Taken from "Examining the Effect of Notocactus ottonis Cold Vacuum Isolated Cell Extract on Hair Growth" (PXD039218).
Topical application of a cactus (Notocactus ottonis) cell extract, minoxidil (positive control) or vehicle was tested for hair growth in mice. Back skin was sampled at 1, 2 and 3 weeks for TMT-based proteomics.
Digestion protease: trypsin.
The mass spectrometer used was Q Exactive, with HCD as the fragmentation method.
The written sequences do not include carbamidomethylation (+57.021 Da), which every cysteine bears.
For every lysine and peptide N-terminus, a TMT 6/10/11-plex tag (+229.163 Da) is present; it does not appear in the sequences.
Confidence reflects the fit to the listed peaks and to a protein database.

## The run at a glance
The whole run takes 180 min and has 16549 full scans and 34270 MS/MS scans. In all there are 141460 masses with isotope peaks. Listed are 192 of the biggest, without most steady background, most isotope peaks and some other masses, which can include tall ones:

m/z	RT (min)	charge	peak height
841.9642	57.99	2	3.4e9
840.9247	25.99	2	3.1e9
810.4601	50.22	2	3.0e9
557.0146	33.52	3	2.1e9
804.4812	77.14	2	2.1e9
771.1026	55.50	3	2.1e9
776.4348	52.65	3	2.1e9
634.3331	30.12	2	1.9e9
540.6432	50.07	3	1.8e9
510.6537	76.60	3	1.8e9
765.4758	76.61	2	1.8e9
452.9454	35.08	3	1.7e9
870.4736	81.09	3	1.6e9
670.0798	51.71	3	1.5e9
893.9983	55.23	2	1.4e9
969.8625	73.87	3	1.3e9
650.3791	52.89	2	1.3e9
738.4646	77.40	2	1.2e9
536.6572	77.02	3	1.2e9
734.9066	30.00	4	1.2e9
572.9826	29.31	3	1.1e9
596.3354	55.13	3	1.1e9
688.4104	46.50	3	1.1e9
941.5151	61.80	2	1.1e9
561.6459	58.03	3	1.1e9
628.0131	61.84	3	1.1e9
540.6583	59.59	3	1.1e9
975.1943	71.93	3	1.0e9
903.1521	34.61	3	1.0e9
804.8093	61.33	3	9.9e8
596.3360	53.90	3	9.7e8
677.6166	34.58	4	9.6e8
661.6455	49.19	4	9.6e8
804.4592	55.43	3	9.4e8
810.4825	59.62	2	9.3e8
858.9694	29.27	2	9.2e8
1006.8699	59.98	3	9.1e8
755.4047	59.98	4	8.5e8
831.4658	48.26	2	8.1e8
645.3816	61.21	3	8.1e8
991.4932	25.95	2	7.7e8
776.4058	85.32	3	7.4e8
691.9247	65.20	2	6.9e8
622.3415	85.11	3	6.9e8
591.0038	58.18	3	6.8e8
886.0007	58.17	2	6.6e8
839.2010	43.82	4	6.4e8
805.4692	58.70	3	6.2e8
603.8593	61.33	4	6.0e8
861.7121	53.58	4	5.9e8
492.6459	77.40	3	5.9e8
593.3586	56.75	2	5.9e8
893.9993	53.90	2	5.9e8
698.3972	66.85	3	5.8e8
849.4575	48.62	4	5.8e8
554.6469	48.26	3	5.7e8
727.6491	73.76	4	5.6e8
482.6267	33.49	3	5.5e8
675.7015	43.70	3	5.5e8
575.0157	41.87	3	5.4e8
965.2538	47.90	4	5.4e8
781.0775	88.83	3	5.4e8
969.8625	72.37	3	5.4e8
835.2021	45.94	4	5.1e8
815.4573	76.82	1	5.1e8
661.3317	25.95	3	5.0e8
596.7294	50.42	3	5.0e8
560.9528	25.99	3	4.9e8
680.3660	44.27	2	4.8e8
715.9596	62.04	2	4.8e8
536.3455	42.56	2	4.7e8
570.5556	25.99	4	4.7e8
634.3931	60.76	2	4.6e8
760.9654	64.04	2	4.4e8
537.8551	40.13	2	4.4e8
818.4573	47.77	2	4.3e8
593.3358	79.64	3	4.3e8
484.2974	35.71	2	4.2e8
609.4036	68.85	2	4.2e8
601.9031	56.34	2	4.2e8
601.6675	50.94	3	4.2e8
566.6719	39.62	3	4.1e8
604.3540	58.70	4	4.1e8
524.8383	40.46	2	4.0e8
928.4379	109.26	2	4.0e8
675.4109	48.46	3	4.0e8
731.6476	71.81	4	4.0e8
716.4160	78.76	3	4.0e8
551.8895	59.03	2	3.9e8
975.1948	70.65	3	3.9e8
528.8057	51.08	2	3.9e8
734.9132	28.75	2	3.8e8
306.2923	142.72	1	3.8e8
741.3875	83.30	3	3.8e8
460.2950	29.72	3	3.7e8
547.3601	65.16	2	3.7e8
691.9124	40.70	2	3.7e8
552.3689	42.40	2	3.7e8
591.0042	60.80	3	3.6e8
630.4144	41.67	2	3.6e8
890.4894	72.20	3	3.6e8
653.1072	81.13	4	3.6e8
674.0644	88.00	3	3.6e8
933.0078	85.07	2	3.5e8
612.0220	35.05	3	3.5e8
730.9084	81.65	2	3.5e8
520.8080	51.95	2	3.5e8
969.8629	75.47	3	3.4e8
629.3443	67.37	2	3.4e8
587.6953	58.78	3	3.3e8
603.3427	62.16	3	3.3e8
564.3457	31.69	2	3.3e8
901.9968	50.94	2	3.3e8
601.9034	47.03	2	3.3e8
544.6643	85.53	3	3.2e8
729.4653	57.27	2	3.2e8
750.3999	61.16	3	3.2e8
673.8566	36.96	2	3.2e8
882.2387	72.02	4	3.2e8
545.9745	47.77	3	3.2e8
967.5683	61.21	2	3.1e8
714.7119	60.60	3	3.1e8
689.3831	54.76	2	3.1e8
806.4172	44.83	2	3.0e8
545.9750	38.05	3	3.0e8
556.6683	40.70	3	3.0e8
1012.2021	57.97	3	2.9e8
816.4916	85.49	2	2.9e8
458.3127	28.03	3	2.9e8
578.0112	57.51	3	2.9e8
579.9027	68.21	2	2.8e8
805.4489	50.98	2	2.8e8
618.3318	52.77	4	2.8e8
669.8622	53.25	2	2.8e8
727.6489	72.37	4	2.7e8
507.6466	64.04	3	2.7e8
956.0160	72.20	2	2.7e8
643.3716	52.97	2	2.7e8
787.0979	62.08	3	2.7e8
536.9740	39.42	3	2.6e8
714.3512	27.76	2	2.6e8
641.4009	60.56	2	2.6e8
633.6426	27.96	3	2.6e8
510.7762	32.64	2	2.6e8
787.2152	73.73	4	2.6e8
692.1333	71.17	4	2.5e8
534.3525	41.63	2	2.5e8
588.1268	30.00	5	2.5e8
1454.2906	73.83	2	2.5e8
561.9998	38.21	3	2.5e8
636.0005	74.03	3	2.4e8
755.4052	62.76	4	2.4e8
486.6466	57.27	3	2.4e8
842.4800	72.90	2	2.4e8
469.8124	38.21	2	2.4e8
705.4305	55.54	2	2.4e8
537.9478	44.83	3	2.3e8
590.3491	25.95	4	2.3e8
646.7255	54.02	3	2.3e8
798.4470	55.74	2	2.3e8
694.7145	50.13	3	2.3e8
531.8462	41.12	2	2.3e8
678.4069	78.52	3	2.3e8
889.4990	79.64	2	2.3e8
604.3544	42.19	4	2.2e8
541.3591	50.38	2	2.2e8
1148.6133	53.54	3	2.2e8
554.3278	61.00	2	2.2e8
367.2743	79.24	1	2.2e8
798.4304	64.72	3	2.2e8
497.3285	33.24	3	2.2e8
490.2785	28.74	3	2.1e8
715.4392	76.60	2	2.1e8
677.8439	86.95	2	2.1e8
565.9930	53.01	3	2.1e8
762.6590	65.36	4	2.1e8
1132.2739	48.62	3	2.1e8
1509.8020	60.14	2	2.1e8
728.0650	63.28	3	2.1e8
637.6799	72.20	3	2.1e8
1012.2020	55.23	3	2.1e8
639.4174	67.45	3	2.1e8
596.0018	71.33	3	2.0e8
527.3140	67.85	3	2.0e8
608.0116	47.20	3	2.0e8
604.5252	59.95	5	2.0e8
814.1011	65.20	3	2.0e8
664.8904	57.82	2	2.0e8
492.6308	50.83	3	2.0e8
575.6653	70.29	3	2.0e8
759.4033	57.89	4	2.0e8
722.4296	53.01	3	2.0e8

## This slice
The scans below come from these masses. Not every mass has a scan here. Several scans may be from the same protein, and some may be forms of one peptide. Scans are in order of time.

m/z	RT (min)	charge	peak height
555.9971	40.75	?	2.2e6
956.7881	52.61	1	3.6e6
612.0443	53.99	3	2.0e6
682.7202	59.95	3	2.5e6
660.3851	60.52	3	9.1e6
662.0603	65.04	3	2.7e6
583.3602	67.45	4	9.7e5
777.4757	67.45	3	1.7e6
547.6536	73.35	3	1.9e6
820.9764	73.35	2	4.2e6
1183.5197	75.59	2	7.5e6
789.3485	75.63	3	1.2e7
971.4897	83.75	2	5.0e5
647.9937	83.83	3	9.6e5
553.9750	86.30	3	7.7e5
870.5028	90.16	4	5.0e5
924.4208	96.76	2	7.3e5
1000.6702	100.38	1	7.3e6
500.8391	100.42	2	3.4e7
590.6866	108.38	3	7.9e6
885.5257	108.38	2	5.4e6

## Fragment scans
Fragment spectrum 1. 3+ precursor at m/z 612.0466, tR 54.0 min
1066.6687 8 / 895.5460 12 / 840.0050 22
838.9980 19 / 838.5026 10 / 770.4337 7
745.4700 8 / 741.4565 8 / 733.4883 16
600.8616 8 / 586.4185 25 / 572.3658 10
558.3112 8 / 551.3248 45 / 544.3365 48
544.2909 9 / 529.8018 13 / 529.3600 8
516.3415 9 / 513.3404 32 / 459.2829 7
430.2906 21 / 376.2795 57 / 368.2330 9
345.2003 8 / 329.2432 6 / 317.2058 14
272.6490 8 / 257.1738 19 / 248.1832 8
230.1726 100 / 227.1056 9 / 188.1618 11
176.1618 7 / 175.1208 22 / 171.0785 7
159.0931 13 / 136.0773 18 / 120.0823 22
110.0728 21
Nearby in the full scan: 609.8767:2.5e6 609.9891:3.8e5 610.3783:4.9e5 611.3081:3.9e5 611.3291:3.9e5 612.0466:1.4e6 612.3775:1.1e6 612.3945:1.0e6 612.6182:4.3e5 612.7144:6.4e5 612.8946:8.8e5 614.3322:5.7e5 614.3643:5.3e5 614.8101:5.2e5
Peak annotations: 376.28 is y1, 586.42 is y3, 733.49 is y4, 745.47 is y9++, 345.20 is b1, 551.32 is b6++, 317.21 is a1, 120.08 is immonium F, 230.17 is whole tag
Possible sequences:
* DGNLKDFPIK (prob. 0.90)
Source protein: Protein-arginine deiminase type-2 (Padi2, Q08642, Mus musculus)

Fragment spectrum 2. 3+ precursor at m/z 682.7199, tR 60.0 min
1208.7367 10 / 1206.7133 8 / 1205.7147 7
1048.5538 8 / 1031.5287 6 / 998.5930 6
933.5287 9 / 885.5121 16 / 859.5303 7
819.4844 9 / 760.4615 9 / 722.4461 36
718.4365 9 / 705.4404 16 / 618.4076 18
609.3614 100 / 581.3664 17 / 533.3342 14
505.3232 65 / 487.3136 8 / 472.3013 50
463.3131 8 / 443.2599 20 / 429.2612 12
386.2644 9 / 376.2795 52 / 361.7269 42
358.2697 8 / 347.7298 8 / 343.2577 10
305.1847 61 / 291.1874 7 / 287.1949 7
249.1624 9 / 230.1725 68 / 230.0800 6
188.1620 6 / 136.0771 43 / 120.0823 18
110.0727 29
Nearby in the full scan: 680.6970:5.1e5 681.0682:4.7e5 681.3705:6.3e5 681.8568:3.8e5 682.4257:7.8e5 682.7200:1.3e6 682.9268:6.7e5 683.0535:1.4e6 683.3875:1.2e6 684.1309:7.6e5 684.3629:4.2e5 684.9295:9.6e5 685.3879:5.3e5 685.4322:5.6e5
Peak annotations: 376.28 is y1, 505.32 is y2, 618.41 is y3, 705.44 is y4, 819.48 is y5, 933.53 is y6, 1048.55 is y7, 343.26 is b1, 472.30 is b2, 609.36 is b3, 305.18 is b3++, 722.45 is b4, 361.73 is b4++, 885.51 is b5, 443.26 is b5++, 998.59 is b6, 358.27 is y1-H2O, 487.31 is y2-H2O, 1031.53 is y7-NH3, 581.37 is a3, 230.08 is int(N(deam)N), 110.07 is immonium H, 136.08 is immonium Y, 230.17 is whole tag
Possible sequences:
* LEHLYLN(deam)NNSIEK (prob. 0.80)
* LEHLYLNN(deam)NSIEK (prob. 0.15)
Source protein: Prolargin (Prelp, Q9JK53, Mus musculus)

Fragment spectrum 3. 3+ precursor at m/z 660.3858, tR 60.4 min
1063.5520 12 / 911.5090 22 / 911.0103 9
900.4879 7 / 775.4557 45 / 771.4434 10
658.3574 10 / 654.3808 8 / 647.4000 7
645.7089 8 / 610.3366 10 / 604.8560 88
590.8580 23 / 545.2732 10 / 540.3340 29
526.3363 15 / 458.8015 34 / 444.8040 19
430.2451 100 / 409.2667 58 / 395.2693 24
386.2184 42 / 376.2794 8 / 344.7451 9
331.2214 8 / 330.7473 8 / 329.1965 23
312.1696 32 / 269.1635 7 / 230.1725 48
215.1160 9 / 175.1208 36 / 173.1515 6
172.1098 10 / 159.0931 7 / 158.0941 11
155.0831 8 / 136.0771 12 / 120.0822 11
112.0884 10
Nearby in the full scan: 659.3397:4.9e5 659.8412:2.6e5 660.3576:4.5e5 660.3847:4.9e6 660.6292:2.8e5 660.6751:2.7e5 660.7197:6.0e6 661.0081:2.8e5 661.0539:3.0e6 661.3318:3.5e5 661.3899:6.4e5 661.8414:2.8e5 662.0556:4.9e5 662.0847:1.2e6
Peak annotations: 175.12 is y1, 329.20 is y3, 430.25 is y4, 545.27 is y5, 658.36 is y6, 771.44 is y7, 900.49 is y8, 1063.55 is y9, 331.22 is b1, 344.75 is b2++, 409.27 is b3++, 458.80 is b4++, 540.33 is b5++, 604.86 is b6++, 775.46 is b9++, 158.09 is y1-NH3, 215.12 is y2-NH3, 312.17 is y3-NH3, 654.38 is prec-H2O+++, 155.08 is int(PG), 112.09 is immonium R-NH3, 136.08 is immonium Y, 230.17 is whole tag
Possible sequences:
* TKEVYELLDTPGR (prob. 0.99)
Source protein: Bifunctional phosphoribosylaminoimidazole carboxylase/phosphoribosylaminoimidazole succinocarboxamide synthetase (Paics, Q9DCL9, Mus musculus)

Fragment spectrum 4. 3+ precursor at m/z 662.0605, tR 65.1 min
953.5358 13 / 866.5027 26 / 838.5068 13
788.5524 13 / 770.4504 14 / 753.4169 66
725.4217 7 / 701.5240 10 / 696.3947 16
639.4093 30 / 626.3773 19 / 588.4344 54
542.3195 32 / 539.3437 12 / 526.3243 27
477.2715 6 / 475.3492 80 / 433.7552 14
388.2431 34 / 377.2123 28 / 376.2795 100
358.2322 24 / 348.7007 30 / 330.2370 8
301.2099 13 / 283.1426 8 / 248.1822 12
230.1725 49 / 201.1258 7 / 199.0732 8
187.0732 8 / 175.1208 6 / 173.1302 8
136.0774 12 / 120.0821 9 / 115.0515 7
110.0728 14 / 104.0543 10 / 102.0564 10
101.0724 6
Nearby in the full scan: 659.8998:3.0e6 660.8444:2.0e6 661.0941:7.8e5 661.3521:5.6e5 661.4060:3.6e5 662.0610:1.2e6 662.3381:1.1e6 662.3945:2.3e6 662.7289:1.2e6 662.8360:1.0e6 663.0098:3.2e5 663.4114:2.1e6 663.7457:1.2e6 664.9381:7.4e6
Peak annotations: 376.28 is y1, 475.35 is y2, 588.43 is y3, 701.52 is y4, 788.55 is y5, 301.21 is b1, 388.24 is b2, 542.32 is b4, 696.39 is b6, 753.42 is b7, 866.50 is b8, 953.54 is b9, 725.42 is a7, 838.51 is a8, 115.05 is int(GG), 173.13 is int(LS-CO), 187.07 is int(GE), 201.13 is int(LS), 102.06 is immonium E, 230.17 is whole tag
Possible sequences:
* ASPGPGGLSGGESLLVK (prob. 0.99)
Source protein: Striatin-4 (Strn4, P58404, Mus musculus)

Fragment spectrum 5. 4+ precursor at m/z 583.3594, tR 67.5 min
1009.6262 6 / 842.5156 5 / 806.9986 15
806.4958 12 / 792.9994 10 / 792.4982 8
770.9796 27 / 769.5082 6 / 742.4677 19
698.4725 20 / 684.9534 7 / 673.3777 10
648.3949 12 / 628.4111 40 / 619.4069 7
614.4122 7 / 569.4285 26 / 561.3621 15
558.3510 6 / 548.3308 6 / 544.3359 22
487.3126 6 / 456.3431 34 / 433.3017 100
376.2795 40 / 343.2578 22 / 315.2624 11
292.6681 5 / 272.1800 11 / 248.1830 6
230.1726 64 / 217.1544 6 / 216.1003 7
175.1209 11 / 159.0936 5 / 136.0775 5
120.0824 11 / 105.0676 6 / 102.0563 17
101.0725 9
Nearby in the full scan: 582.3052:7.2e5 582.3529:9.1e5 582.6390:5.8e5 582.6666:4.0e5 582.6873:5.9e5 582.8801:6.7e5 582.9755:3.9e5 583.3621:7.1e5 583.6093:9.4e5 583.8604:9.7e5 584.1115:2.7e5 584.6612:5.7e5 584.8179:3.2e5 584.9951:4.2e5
Peak annotations: 376.28 is y1, 433.30 is y2, 217.15 is y2++, 561.36 is y3, 648.39 is y4, 343.26 is b1, 456.34 is b2, 569.43 is b3, 698.47 is b4, 769.51 is b5, 628.41 is b7++, 684.95 is b8++, 742.47 is b9++, 770.98 is b10++, 806.50 is b11++, 544.34 is y3-NH3, 619.41 is b7-H2O++, 315.26 is a1, 216.10 is int(SQ), 487.31 is int(EK), 558.35 is int(AEK), 101.07 is immonium Q, 102.06 is immonium E, 230.17 is whole tag, 807.00 is b11++ M+1
Possible sequences:
* IILEAEKIDGAASQGK (prob. 0.99)
Source protein: GTP-binding protein Rheb (Rheb, Q921J2, Mus musculus)

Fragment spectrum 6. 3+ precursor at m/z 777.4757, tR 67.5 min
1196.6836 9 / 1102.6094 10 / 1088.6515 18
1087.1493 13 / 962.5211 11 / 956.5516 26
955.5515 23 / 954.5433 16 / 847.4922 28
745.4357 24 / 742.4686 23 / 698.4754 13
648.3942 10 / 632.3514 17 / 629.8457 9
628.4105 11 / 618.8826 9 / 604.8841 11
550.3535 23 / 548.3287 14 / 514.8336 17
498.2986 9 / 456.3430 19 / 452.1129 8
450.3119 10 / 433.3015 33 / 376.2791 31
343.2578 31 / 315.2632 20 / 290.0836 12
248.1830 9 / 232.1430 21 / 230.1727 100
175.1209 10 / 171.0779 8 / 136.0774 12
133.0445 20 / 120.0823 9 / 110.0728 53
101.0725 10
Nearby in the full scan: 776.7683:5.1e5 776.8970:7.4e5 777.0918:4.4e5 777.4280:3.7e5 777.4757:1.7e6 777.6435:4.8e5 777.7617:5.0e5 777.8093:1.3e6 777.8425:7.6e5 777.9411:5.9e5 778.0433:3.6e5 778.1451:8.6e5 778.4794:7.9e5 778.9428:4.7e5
Same neutral mass as scan 5, in a different charge state and at about the same time. Shared peaks include scan 5's b1, b2, b4, b7++, b9++, y1, y2 and y4.
Peak annotations: 376.28 is y1, 433.30 is y2, 648.39 is y4, 847.49 is y7, 962.52 is y8, 343.26 is b1, 456.34 is b2, 698.48 is b4, 628.41 is b7++, 742.47 is b9++, 315.26 is a1, 101.07 is immonium Q, 230.17 is whole tag
Possible sequences:
* IILEAEKIDGAASQGK (prob. 0.99)
Source protein: GTP-binding protein Rheb (Rheb, Q921J2, Mus musculus)

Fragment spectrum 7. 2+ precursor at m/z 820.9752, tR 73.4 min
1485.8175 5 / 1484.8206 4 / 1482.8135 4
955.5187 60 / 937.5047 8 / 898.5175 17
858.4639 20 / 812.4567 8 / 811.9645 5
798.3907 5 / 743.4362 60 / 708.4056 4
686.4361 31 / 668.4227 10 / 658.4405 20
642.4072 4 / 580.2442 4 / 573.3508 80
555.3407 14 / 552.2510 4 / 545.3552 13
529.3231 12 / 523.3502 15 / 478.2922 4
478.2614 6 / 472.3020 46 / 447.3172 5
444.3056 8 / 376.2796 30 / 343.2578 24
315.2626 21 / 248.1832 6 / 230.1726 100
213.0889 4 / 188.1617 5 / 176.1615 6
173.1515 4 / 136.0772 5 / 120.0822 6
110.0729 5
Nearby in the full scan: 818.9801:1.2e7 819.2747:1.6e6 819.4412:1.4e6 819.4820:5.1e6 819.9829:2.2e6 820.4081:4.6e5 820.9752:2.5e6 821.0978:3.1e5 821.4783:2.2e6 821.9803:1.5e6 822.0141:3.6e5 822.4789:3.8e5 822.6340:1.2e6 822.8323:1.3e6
Peak annotations: 376.28 is y1, 523.35 is y2, 743.44 is y4, 858.46 is y5, 955.52 is y6, 478.26 is y6++, 343.26 is b1, 472.30 is b2, 573.35 is b3, 686.44 is b4, 898.52 is b6, 555.34 is b3-H2O, 668.42 is b4-H2O, 315.26 is a1, 444.31 is a2, 545.36 is a3, 658.44 is a4, 811.96 is prec-H2O++, 812.46 is prec-NH3++, 213.09 is int(PN(deam)), 580.24 is int(PN(deam)GYF), 120.08 is immonium F, 136.08 is immonium Y, 230.17 is whole tag
Possible sequences:
* IETIPN(deam)GYFK (prob. 0.99)
Source protein: Prolargin (Prelp, Q9JK53, Mus musculus)

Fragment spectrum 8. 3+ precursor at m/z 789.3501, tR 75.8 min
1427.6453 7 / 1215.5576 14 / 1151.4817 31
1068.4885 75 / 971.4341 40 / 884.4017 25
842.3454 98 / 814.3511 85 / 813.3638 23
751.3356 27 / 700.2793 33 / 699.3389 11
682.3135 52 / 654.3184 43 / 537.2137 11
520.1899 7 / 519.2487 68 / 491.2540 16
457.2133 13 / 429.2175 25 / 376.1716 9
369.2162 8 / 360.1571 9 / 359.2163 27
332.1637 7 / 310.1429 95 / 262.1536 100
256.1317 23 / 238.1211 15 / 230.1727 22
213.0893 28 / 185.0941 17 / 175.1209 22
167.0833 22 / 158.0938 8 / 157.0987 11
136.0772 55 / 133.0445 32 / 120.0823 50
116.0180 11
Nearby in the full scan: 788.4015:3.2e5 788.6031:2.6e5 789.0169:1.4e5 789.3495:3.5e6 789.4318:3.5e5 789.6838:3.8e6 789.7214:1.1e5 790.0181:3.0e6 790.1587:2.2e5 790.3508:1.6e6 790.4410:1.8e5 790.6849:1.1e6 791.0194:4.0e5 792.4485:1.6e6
Peak annotations: 175.12 is y1, 262.15 is y2, 537.21 is y4, 700.28 is y5, 813.36 is y6, 884.40 is y7, 971.43 is y8, 1068.49 is y9, 1215.56 is y10, 1427.65 is y12, 359.22 is b1, 519.25 is b2, 682.31 is b3, 842.35 is b4, 1151.48 is b7, 158.09 is y1-NH3, 360.16 is y3-NH3, 520.19 is y4-NH3, 491.25 is a2, 654.32 is a3, 814.35 is a4, 157.10 is int(PS-CO), 167.08 is int(PS-H2O), 185.09 is int(PS), 213.09 is int(PD), 238.12 is int(PSA-H2O), 256.13 is int(PSA), 310.14 is int(PPD), 332.16 is int(FPS), 369.22 is int(PSAL), 457.21 is int(PPDF), 120.08 is immonium F, 133.04 is immonium C(cam), 136.08 is immonium Y, 230.17 is whole tag
Possible sequences:
* ECYCPPDFPSALYCDSR (prob. 0.99)
Source protein: Prolargin (Prelp, Q9JK53, Mus musculus)

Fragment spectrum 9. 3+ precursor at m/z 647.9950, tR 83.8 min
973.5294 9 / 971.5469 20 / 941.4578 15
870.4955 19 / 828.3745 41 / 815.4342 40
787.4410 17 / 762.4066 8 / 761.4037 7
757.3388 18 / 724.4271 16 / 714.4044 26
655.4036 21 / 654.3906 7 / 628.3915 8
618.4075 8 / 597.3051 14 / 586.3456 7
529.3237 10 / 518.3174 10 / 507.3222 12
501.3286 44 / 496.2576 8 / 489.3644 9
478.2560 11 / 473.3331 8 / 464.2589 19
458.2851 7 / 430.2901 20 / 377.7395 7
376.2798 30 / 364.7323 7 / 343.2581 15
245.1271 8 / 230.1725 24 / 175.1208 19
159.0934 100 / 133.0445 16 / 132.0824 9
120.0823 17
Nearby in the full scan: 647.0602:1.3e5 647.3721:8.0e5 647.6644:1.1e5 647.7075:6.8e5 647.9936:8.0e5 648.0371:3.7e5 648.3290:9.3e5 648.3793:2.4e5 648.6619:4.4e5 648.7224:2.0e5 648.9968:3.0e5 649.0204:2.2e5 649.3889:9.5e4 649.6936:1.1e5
Peak annotations: 175.12 is y1, 496.26 is y4, 597.31 is y5, 757.34 is y6, 828.37 is y7, 941.46 is y8, 343.26 is b1, 430.29 is b2, 501.33 is b3, 655.40 is b5, 815.43 is b6, 245.13 is y2-NH3, 473.33 is a3, 787.44 is a6, 120.08 is immonium F, 133.04 is immonium C(cam), 159.09 is immonium W, 230.17 is whole tag
Possible sequences:
* LSAPGCWLACTSFSR (prob. 0.99)
Source protein: Proteolipid protein 2 (Plp2, Q9R1Q7, Mus musculus)

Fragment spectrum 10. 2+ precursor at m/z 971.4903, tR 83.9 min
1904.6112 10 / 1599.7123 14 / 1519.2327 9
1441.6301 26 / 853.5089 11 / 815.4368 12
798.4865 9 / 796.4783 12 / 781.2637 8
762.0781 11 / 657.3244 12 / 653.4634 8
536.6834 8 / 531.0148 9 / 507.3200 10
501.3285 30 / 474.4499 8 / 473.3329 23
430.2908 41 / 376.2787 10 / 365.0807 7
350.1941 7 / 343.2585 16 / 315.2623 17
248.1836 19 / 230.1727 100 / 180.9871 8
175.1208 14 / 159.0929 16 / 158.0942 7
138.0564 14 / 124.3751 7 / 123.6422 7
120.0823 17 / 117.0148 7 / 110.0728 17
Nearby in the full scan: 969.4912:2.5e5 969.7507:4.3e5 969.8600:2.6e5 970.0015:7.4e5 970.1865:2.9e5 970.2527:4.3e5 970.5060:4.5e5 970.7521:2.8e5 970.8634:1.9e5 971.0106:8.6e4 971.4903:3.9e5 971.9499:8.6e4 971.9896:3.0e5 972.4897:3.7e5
The same neutral mass as scan 9, in a different charge state and at about the same time. Recurring here: scan 9's b1, b2, b3, b6 and y1.
Peak annotations: 175.12 is y1, 1599.71 is y14, 343.26 is b1, 430.29 is b2, 501.33 is b3, 815.44 is b6, 158.09 is y1-NH3, 315.26 is a1, 473.33 is a3, 120.08 is immonium F, 159.09 is immonium W, 230.17 is whole tag
Possible sequences:
* LSAPGCWLACTSFSR (prob. 0.90)
Source protein: Proteolipid protein 2 (Plp2, Q9R1Q7, Mus musculus)

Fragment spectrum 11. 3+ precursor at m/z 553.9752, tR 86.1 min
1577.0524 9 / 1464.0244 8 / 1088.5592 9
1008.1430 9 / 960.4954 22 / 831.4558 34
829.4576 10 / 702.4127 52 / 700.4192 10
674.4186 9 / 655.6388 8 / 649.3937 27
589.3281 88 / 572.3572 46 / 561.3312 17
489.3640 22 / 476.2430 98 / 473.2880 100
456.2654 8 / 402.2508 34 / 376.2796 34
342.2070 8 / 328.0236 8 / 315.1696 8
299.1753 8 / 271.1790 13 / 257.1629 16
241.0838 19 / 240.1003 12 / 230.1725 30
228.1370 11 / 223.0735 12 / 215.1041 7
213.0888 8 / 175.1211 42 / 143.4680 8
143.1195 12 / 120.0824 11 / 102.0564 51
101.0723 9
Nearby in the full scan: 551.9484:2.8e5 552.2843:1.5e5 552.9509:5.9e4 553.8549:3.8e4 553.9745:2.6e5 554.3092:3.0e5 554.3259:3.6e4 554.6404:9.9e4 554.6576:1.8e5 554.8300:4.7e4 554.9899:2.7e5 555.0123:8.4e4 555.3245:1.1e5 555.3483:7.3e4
Peak annotations: 175.12 is y1, 402.25 is y4, 473.29 is y5, 572.36 is y6, 700.42 is y7, 829.46 is y8, 476.24 is b2, 589.33 is b3, 702.41 is b4, 831.46 is b5, 960.50 is b6, 1088.56 is b7, 257.16 is y2-NH3, 456.27 is y5-NH3, 561.33 is a3, 674.42 is a4, 228.14 is int(QV), 299.18 is int(QVA), 342.21 is int(DLL), 101.07 is immonium Q, 102.06 is immonium E, 230.17 is whole tag
Possible sequences:
* MDLLEEQVAGAVR (prob. 0.99)
Source protein: EMILIN-1 (Emilin1, Q99K41, Mus musculus)

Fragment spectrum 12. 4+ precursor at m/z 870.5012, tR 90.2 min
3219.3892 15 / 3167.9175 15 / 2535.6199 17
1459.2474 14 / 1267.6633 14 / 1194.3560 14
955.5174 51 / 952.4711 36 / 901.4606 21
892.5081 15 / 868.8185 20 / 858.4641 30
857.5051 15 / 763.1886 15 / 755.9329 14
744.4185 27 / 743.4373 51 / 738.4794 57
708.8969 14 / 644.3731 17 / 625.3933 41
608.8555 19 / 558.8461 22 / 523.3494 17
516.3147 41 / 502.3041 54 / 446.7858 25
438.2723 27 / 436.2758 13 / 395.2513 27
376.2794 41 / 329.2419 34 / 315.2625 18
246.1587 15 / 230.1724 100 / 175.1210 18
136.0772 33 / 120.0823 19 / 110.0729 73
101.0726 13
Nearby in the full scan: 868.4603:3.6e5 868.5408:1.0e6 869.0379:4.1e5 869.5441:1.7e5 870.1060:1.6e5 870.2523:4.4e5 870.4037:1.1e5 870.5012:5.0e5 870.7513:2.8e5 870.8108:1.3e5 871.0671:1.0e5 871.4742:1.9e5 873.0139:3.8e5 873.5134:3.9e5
Peak annotations: 376.28 is y1, 523.35 is y2, 743.44 is y4, 858.46 is y5, 955.52 is y6, 329.24 is b1, 625.39 is b4, 738.48 is b5, 438.27 is b6++, 502.30 is b7++, 558.85 is b8++, 101.07 is immonium Q, 110.07 is immonium H, 120.08 is immonium F, 136.08 is immonium Y, 230.17 is whole tag
Possible sequences:
* VPQAIHQLYLDSNKIETIPN(deam)GYFK selected as M+2 (prob. 0.90)
Source protein: Prolargin (Prelp, Q9JK53, Mus musculus)

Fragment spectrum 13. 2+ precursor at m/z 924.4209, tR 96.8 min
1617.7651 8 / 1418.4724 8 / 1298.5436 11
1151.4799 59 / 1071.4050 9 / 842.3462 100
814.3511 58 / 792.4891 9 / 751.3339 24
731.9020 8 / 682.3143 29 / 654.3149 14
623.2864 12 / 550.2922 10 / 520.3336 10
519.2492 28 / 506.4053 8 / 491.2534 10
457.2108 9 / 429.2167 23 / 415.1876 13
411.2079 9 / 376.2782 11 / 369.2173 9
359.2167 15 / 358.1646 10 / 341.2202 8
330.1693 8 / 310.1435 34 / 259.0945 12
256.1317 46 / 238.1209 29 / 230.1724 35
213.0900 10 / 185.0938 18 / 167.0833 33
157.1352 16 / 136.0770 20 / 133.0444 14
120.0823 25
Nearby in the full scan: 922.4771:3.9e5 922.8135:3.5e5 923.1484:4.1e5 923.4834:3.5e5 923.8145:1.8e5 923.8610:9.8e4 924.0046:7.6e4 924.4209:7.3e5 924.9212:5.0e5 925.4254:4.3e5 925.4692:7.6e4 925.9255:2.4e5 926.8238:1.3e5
Relative to scan 8, the neutral mass is about 518.20 Da lighter. Shared peaks include that scan's b1, b2, b3, b4 and b7. Moved by the same mass: that scan's y9 to 550.29 (y5 here).
Peak annotations: 550.29 is y5, 359.22 is b1, 519.25 is b2, 682.31 is b3, 842.35 is b4, 1151.48 is b7, 1298.54 is b8, 491.25 is a2, 654.31 is a3, 814.35 is a4, 238.12 is int(PSA-H2O), 256.13 is int(PSA), 310.14 is int(PPD), 369.22 is int(PSAL), 457.21 is int(PPDF), 120.08 is immonium F, 133.04 is immonium C(cam), 136.08 is immonium Y, 230.17 is whole tag
Possible sequences:
* ECYCPPDFPSALY (prob. 0.99)
Source protein: Prolargin (Prelp, Q9JK53, Mus musculus)

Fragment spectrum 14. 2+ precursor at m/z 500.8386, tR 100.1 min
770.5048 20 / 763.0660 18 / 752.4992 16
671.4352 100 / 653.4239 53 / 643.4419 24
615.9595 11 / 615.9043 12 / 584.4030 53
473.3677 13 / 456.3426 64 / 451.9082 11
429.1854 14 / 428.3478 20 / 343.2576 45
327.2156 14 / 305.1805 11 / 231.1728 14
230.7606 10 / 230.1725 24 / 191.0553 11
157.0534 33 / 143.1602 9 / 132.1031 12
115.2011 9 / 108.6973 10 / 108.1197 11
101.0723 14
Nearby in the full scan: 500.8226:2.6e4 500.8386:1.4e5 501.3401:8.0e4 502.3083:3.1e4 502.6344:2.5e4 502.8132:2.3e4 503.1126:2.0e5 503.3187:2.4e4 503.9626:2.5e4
Peak annotations: 132.10 is y1, 231.17 is y2, 343.26 is b1, 456.34 is b2, 584.40 is b3, 671.44 is b4, 770.50 is b5, 653.42 is b4-H2O, 752.50 is b5-H2O, 428.35 is a2, 643.44 is a4, 101.07 is immonium Q, 230.17 is whole tag
Possible sequences:
* LLQSVVI (prob. 0.98)
Source protein: Prolargin (Prelp, Q9JK53, Mus musculus) (or a close relative)

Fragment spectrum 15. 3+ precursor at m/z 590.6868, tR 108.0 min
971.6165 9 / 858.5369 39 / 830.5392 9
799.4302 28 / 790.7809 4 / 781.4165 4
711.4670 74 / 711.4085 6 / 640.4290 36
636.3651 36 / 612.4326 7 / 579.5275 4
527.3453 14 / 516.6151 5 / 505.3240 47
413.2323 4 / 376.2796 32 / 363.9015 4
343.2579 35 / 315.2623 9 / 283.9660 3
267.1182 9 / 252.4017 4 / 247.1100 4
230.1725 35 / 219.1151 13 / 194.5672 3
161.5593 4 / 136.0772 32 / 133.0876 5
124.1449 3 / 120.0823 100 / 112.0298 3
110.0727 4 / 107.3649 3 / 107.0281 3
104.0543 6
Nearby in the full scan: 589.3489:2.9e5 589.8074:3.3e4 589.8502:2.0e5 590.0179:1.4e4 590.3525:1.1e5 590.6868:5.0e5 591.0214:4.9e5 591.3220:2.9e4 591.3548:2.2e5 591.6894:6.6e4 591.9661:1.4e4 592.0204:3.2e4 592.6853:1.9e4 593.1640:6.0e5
Peak annotations: 376.28 is y1, 505.32 is y2, 636.37 is y3, 799.43 is y4, 343.26 is b1, 527.35 is b3, 640.43 is b4, 711.47 is b5, 858.54 is b6, 971.62 is b7, 781.42 is y4-H2O, 315.26 is a1, 612.43 is a4, 830.54 is a6, 219.12 is int(AF), 104.05 is immonium M, 120.08 is immonium F, 136.08 is immonium Y, 230.17 is whole tag
Possible sequences:
* LPSLAFLYMEK (prob. 0.99)
Source protein: Prolargin (Prelp, Q9JK53, Mus musculus)

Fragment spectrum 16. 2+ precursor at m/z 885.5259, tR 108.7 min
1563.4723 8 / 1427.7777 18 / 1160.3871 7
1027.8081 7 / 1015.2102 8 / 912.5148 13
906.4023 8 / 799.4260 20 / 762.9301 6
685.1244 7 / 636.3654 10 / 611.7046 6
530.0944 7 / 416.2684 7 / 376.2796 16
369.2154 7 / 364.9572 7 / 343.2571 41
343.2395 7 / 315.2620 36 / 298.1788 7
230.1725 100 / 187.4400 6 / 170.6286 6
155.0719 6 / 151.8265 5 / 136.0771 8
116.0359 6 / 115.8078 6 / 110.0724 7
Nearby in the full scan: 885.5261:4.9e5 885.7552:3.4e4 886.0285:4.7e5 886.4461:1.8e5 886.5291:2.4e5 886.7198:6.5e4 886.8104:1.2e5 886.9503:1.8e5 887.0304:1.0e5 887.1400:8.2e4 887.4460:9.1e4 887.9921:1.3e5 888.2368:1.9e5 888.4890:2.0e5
Same neutral mass as scan 15, in a different charge state. Recurring here: scan 15's b1, y1, y3 and y4.
Peak annotations: 376.28 is y1, 636.37 is y3, 799.43 is y4, 912.51 is y5, 343.26 is b1, 315.26 is a1, 298.18 is int(PSL), 369.22 is int(PSLA), 136.08 is immonium Y, 230.17 is whole tag
Possible sequences:
* LPSLAFLYMEK (prob. 0.99)
Source protein: Prolargin (Prelp, Q9JK53, Mus musculus)

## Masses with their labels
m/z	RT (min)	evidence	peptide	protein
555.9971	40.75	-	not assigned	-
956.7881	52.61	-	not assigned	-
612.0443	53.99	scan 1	DGNLKDFPIK	Padi2
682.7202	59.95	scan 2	LEHLYLN(deam)NNSIEK (site uncertain)	Prelp
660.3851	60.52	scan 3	TKEVYELLDTPGR	Paics
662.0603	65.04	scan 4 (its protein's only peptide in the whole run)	ASPGPGGLSGGESLLVK	Strn4 (rests on one peptide)
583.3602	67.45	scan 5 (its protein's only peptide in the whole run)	IILEAEKIDGAASQGK	Rheb (rests on one peptide)
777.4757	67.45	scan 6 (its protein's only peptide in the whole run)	IILEAEKIDGAASQGK	Rheb (rests on one peptide)
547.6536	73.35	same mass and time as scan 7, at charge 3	IETIPN(deam)GYFK	Prelp
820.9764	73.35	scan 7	IETIPN(deam)GYFK	Prelp
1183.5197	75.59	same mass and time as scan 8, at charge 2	ECYCPPDFPSALYCDSR	Prelp
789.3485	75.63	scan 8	ECYCPPDFPSALYCDSR	Prelp
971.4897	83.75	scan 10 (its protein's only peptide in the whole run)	LSAPGCWLACTSFSR	Plp2 (rests on one peptide)
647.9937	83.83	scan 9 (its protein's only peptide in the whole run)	LSAPGCWLACTSFSR	Plp2 (rests on one peptide)
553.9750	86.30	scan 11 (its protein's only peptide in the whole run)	MDLLEEQVAGAVR	Emilin1 (rests on one peptide)
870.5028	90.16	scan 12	VPQAIHQLYLDSNKIETIPN(deam)GYFK selected as M+2	Prelp
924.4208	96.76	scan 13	ECYCPPDFPSALY	Prelp
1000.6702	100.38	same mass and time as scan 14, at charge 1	LLQSVVI	Prelp (or a close relative)
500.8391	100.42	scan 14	LLQSVVI	Prelp (or a close relative)
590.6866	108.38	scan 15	LPSLAFLYMEK	Prelp
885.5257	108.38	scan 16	LPSLAFLYMEK	Prelp

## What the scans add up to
- Scans 2, 7, 8, 12, 13, 14, 15 and 16: 7 peptides of Prolargin (Prelp, Q9JK53, Mus musculus). These scans cover residues 72-88, 145-155, 236-259, 309-321 and 372-378 of its 378 residues. 1 of the peptides could also come from a close relative.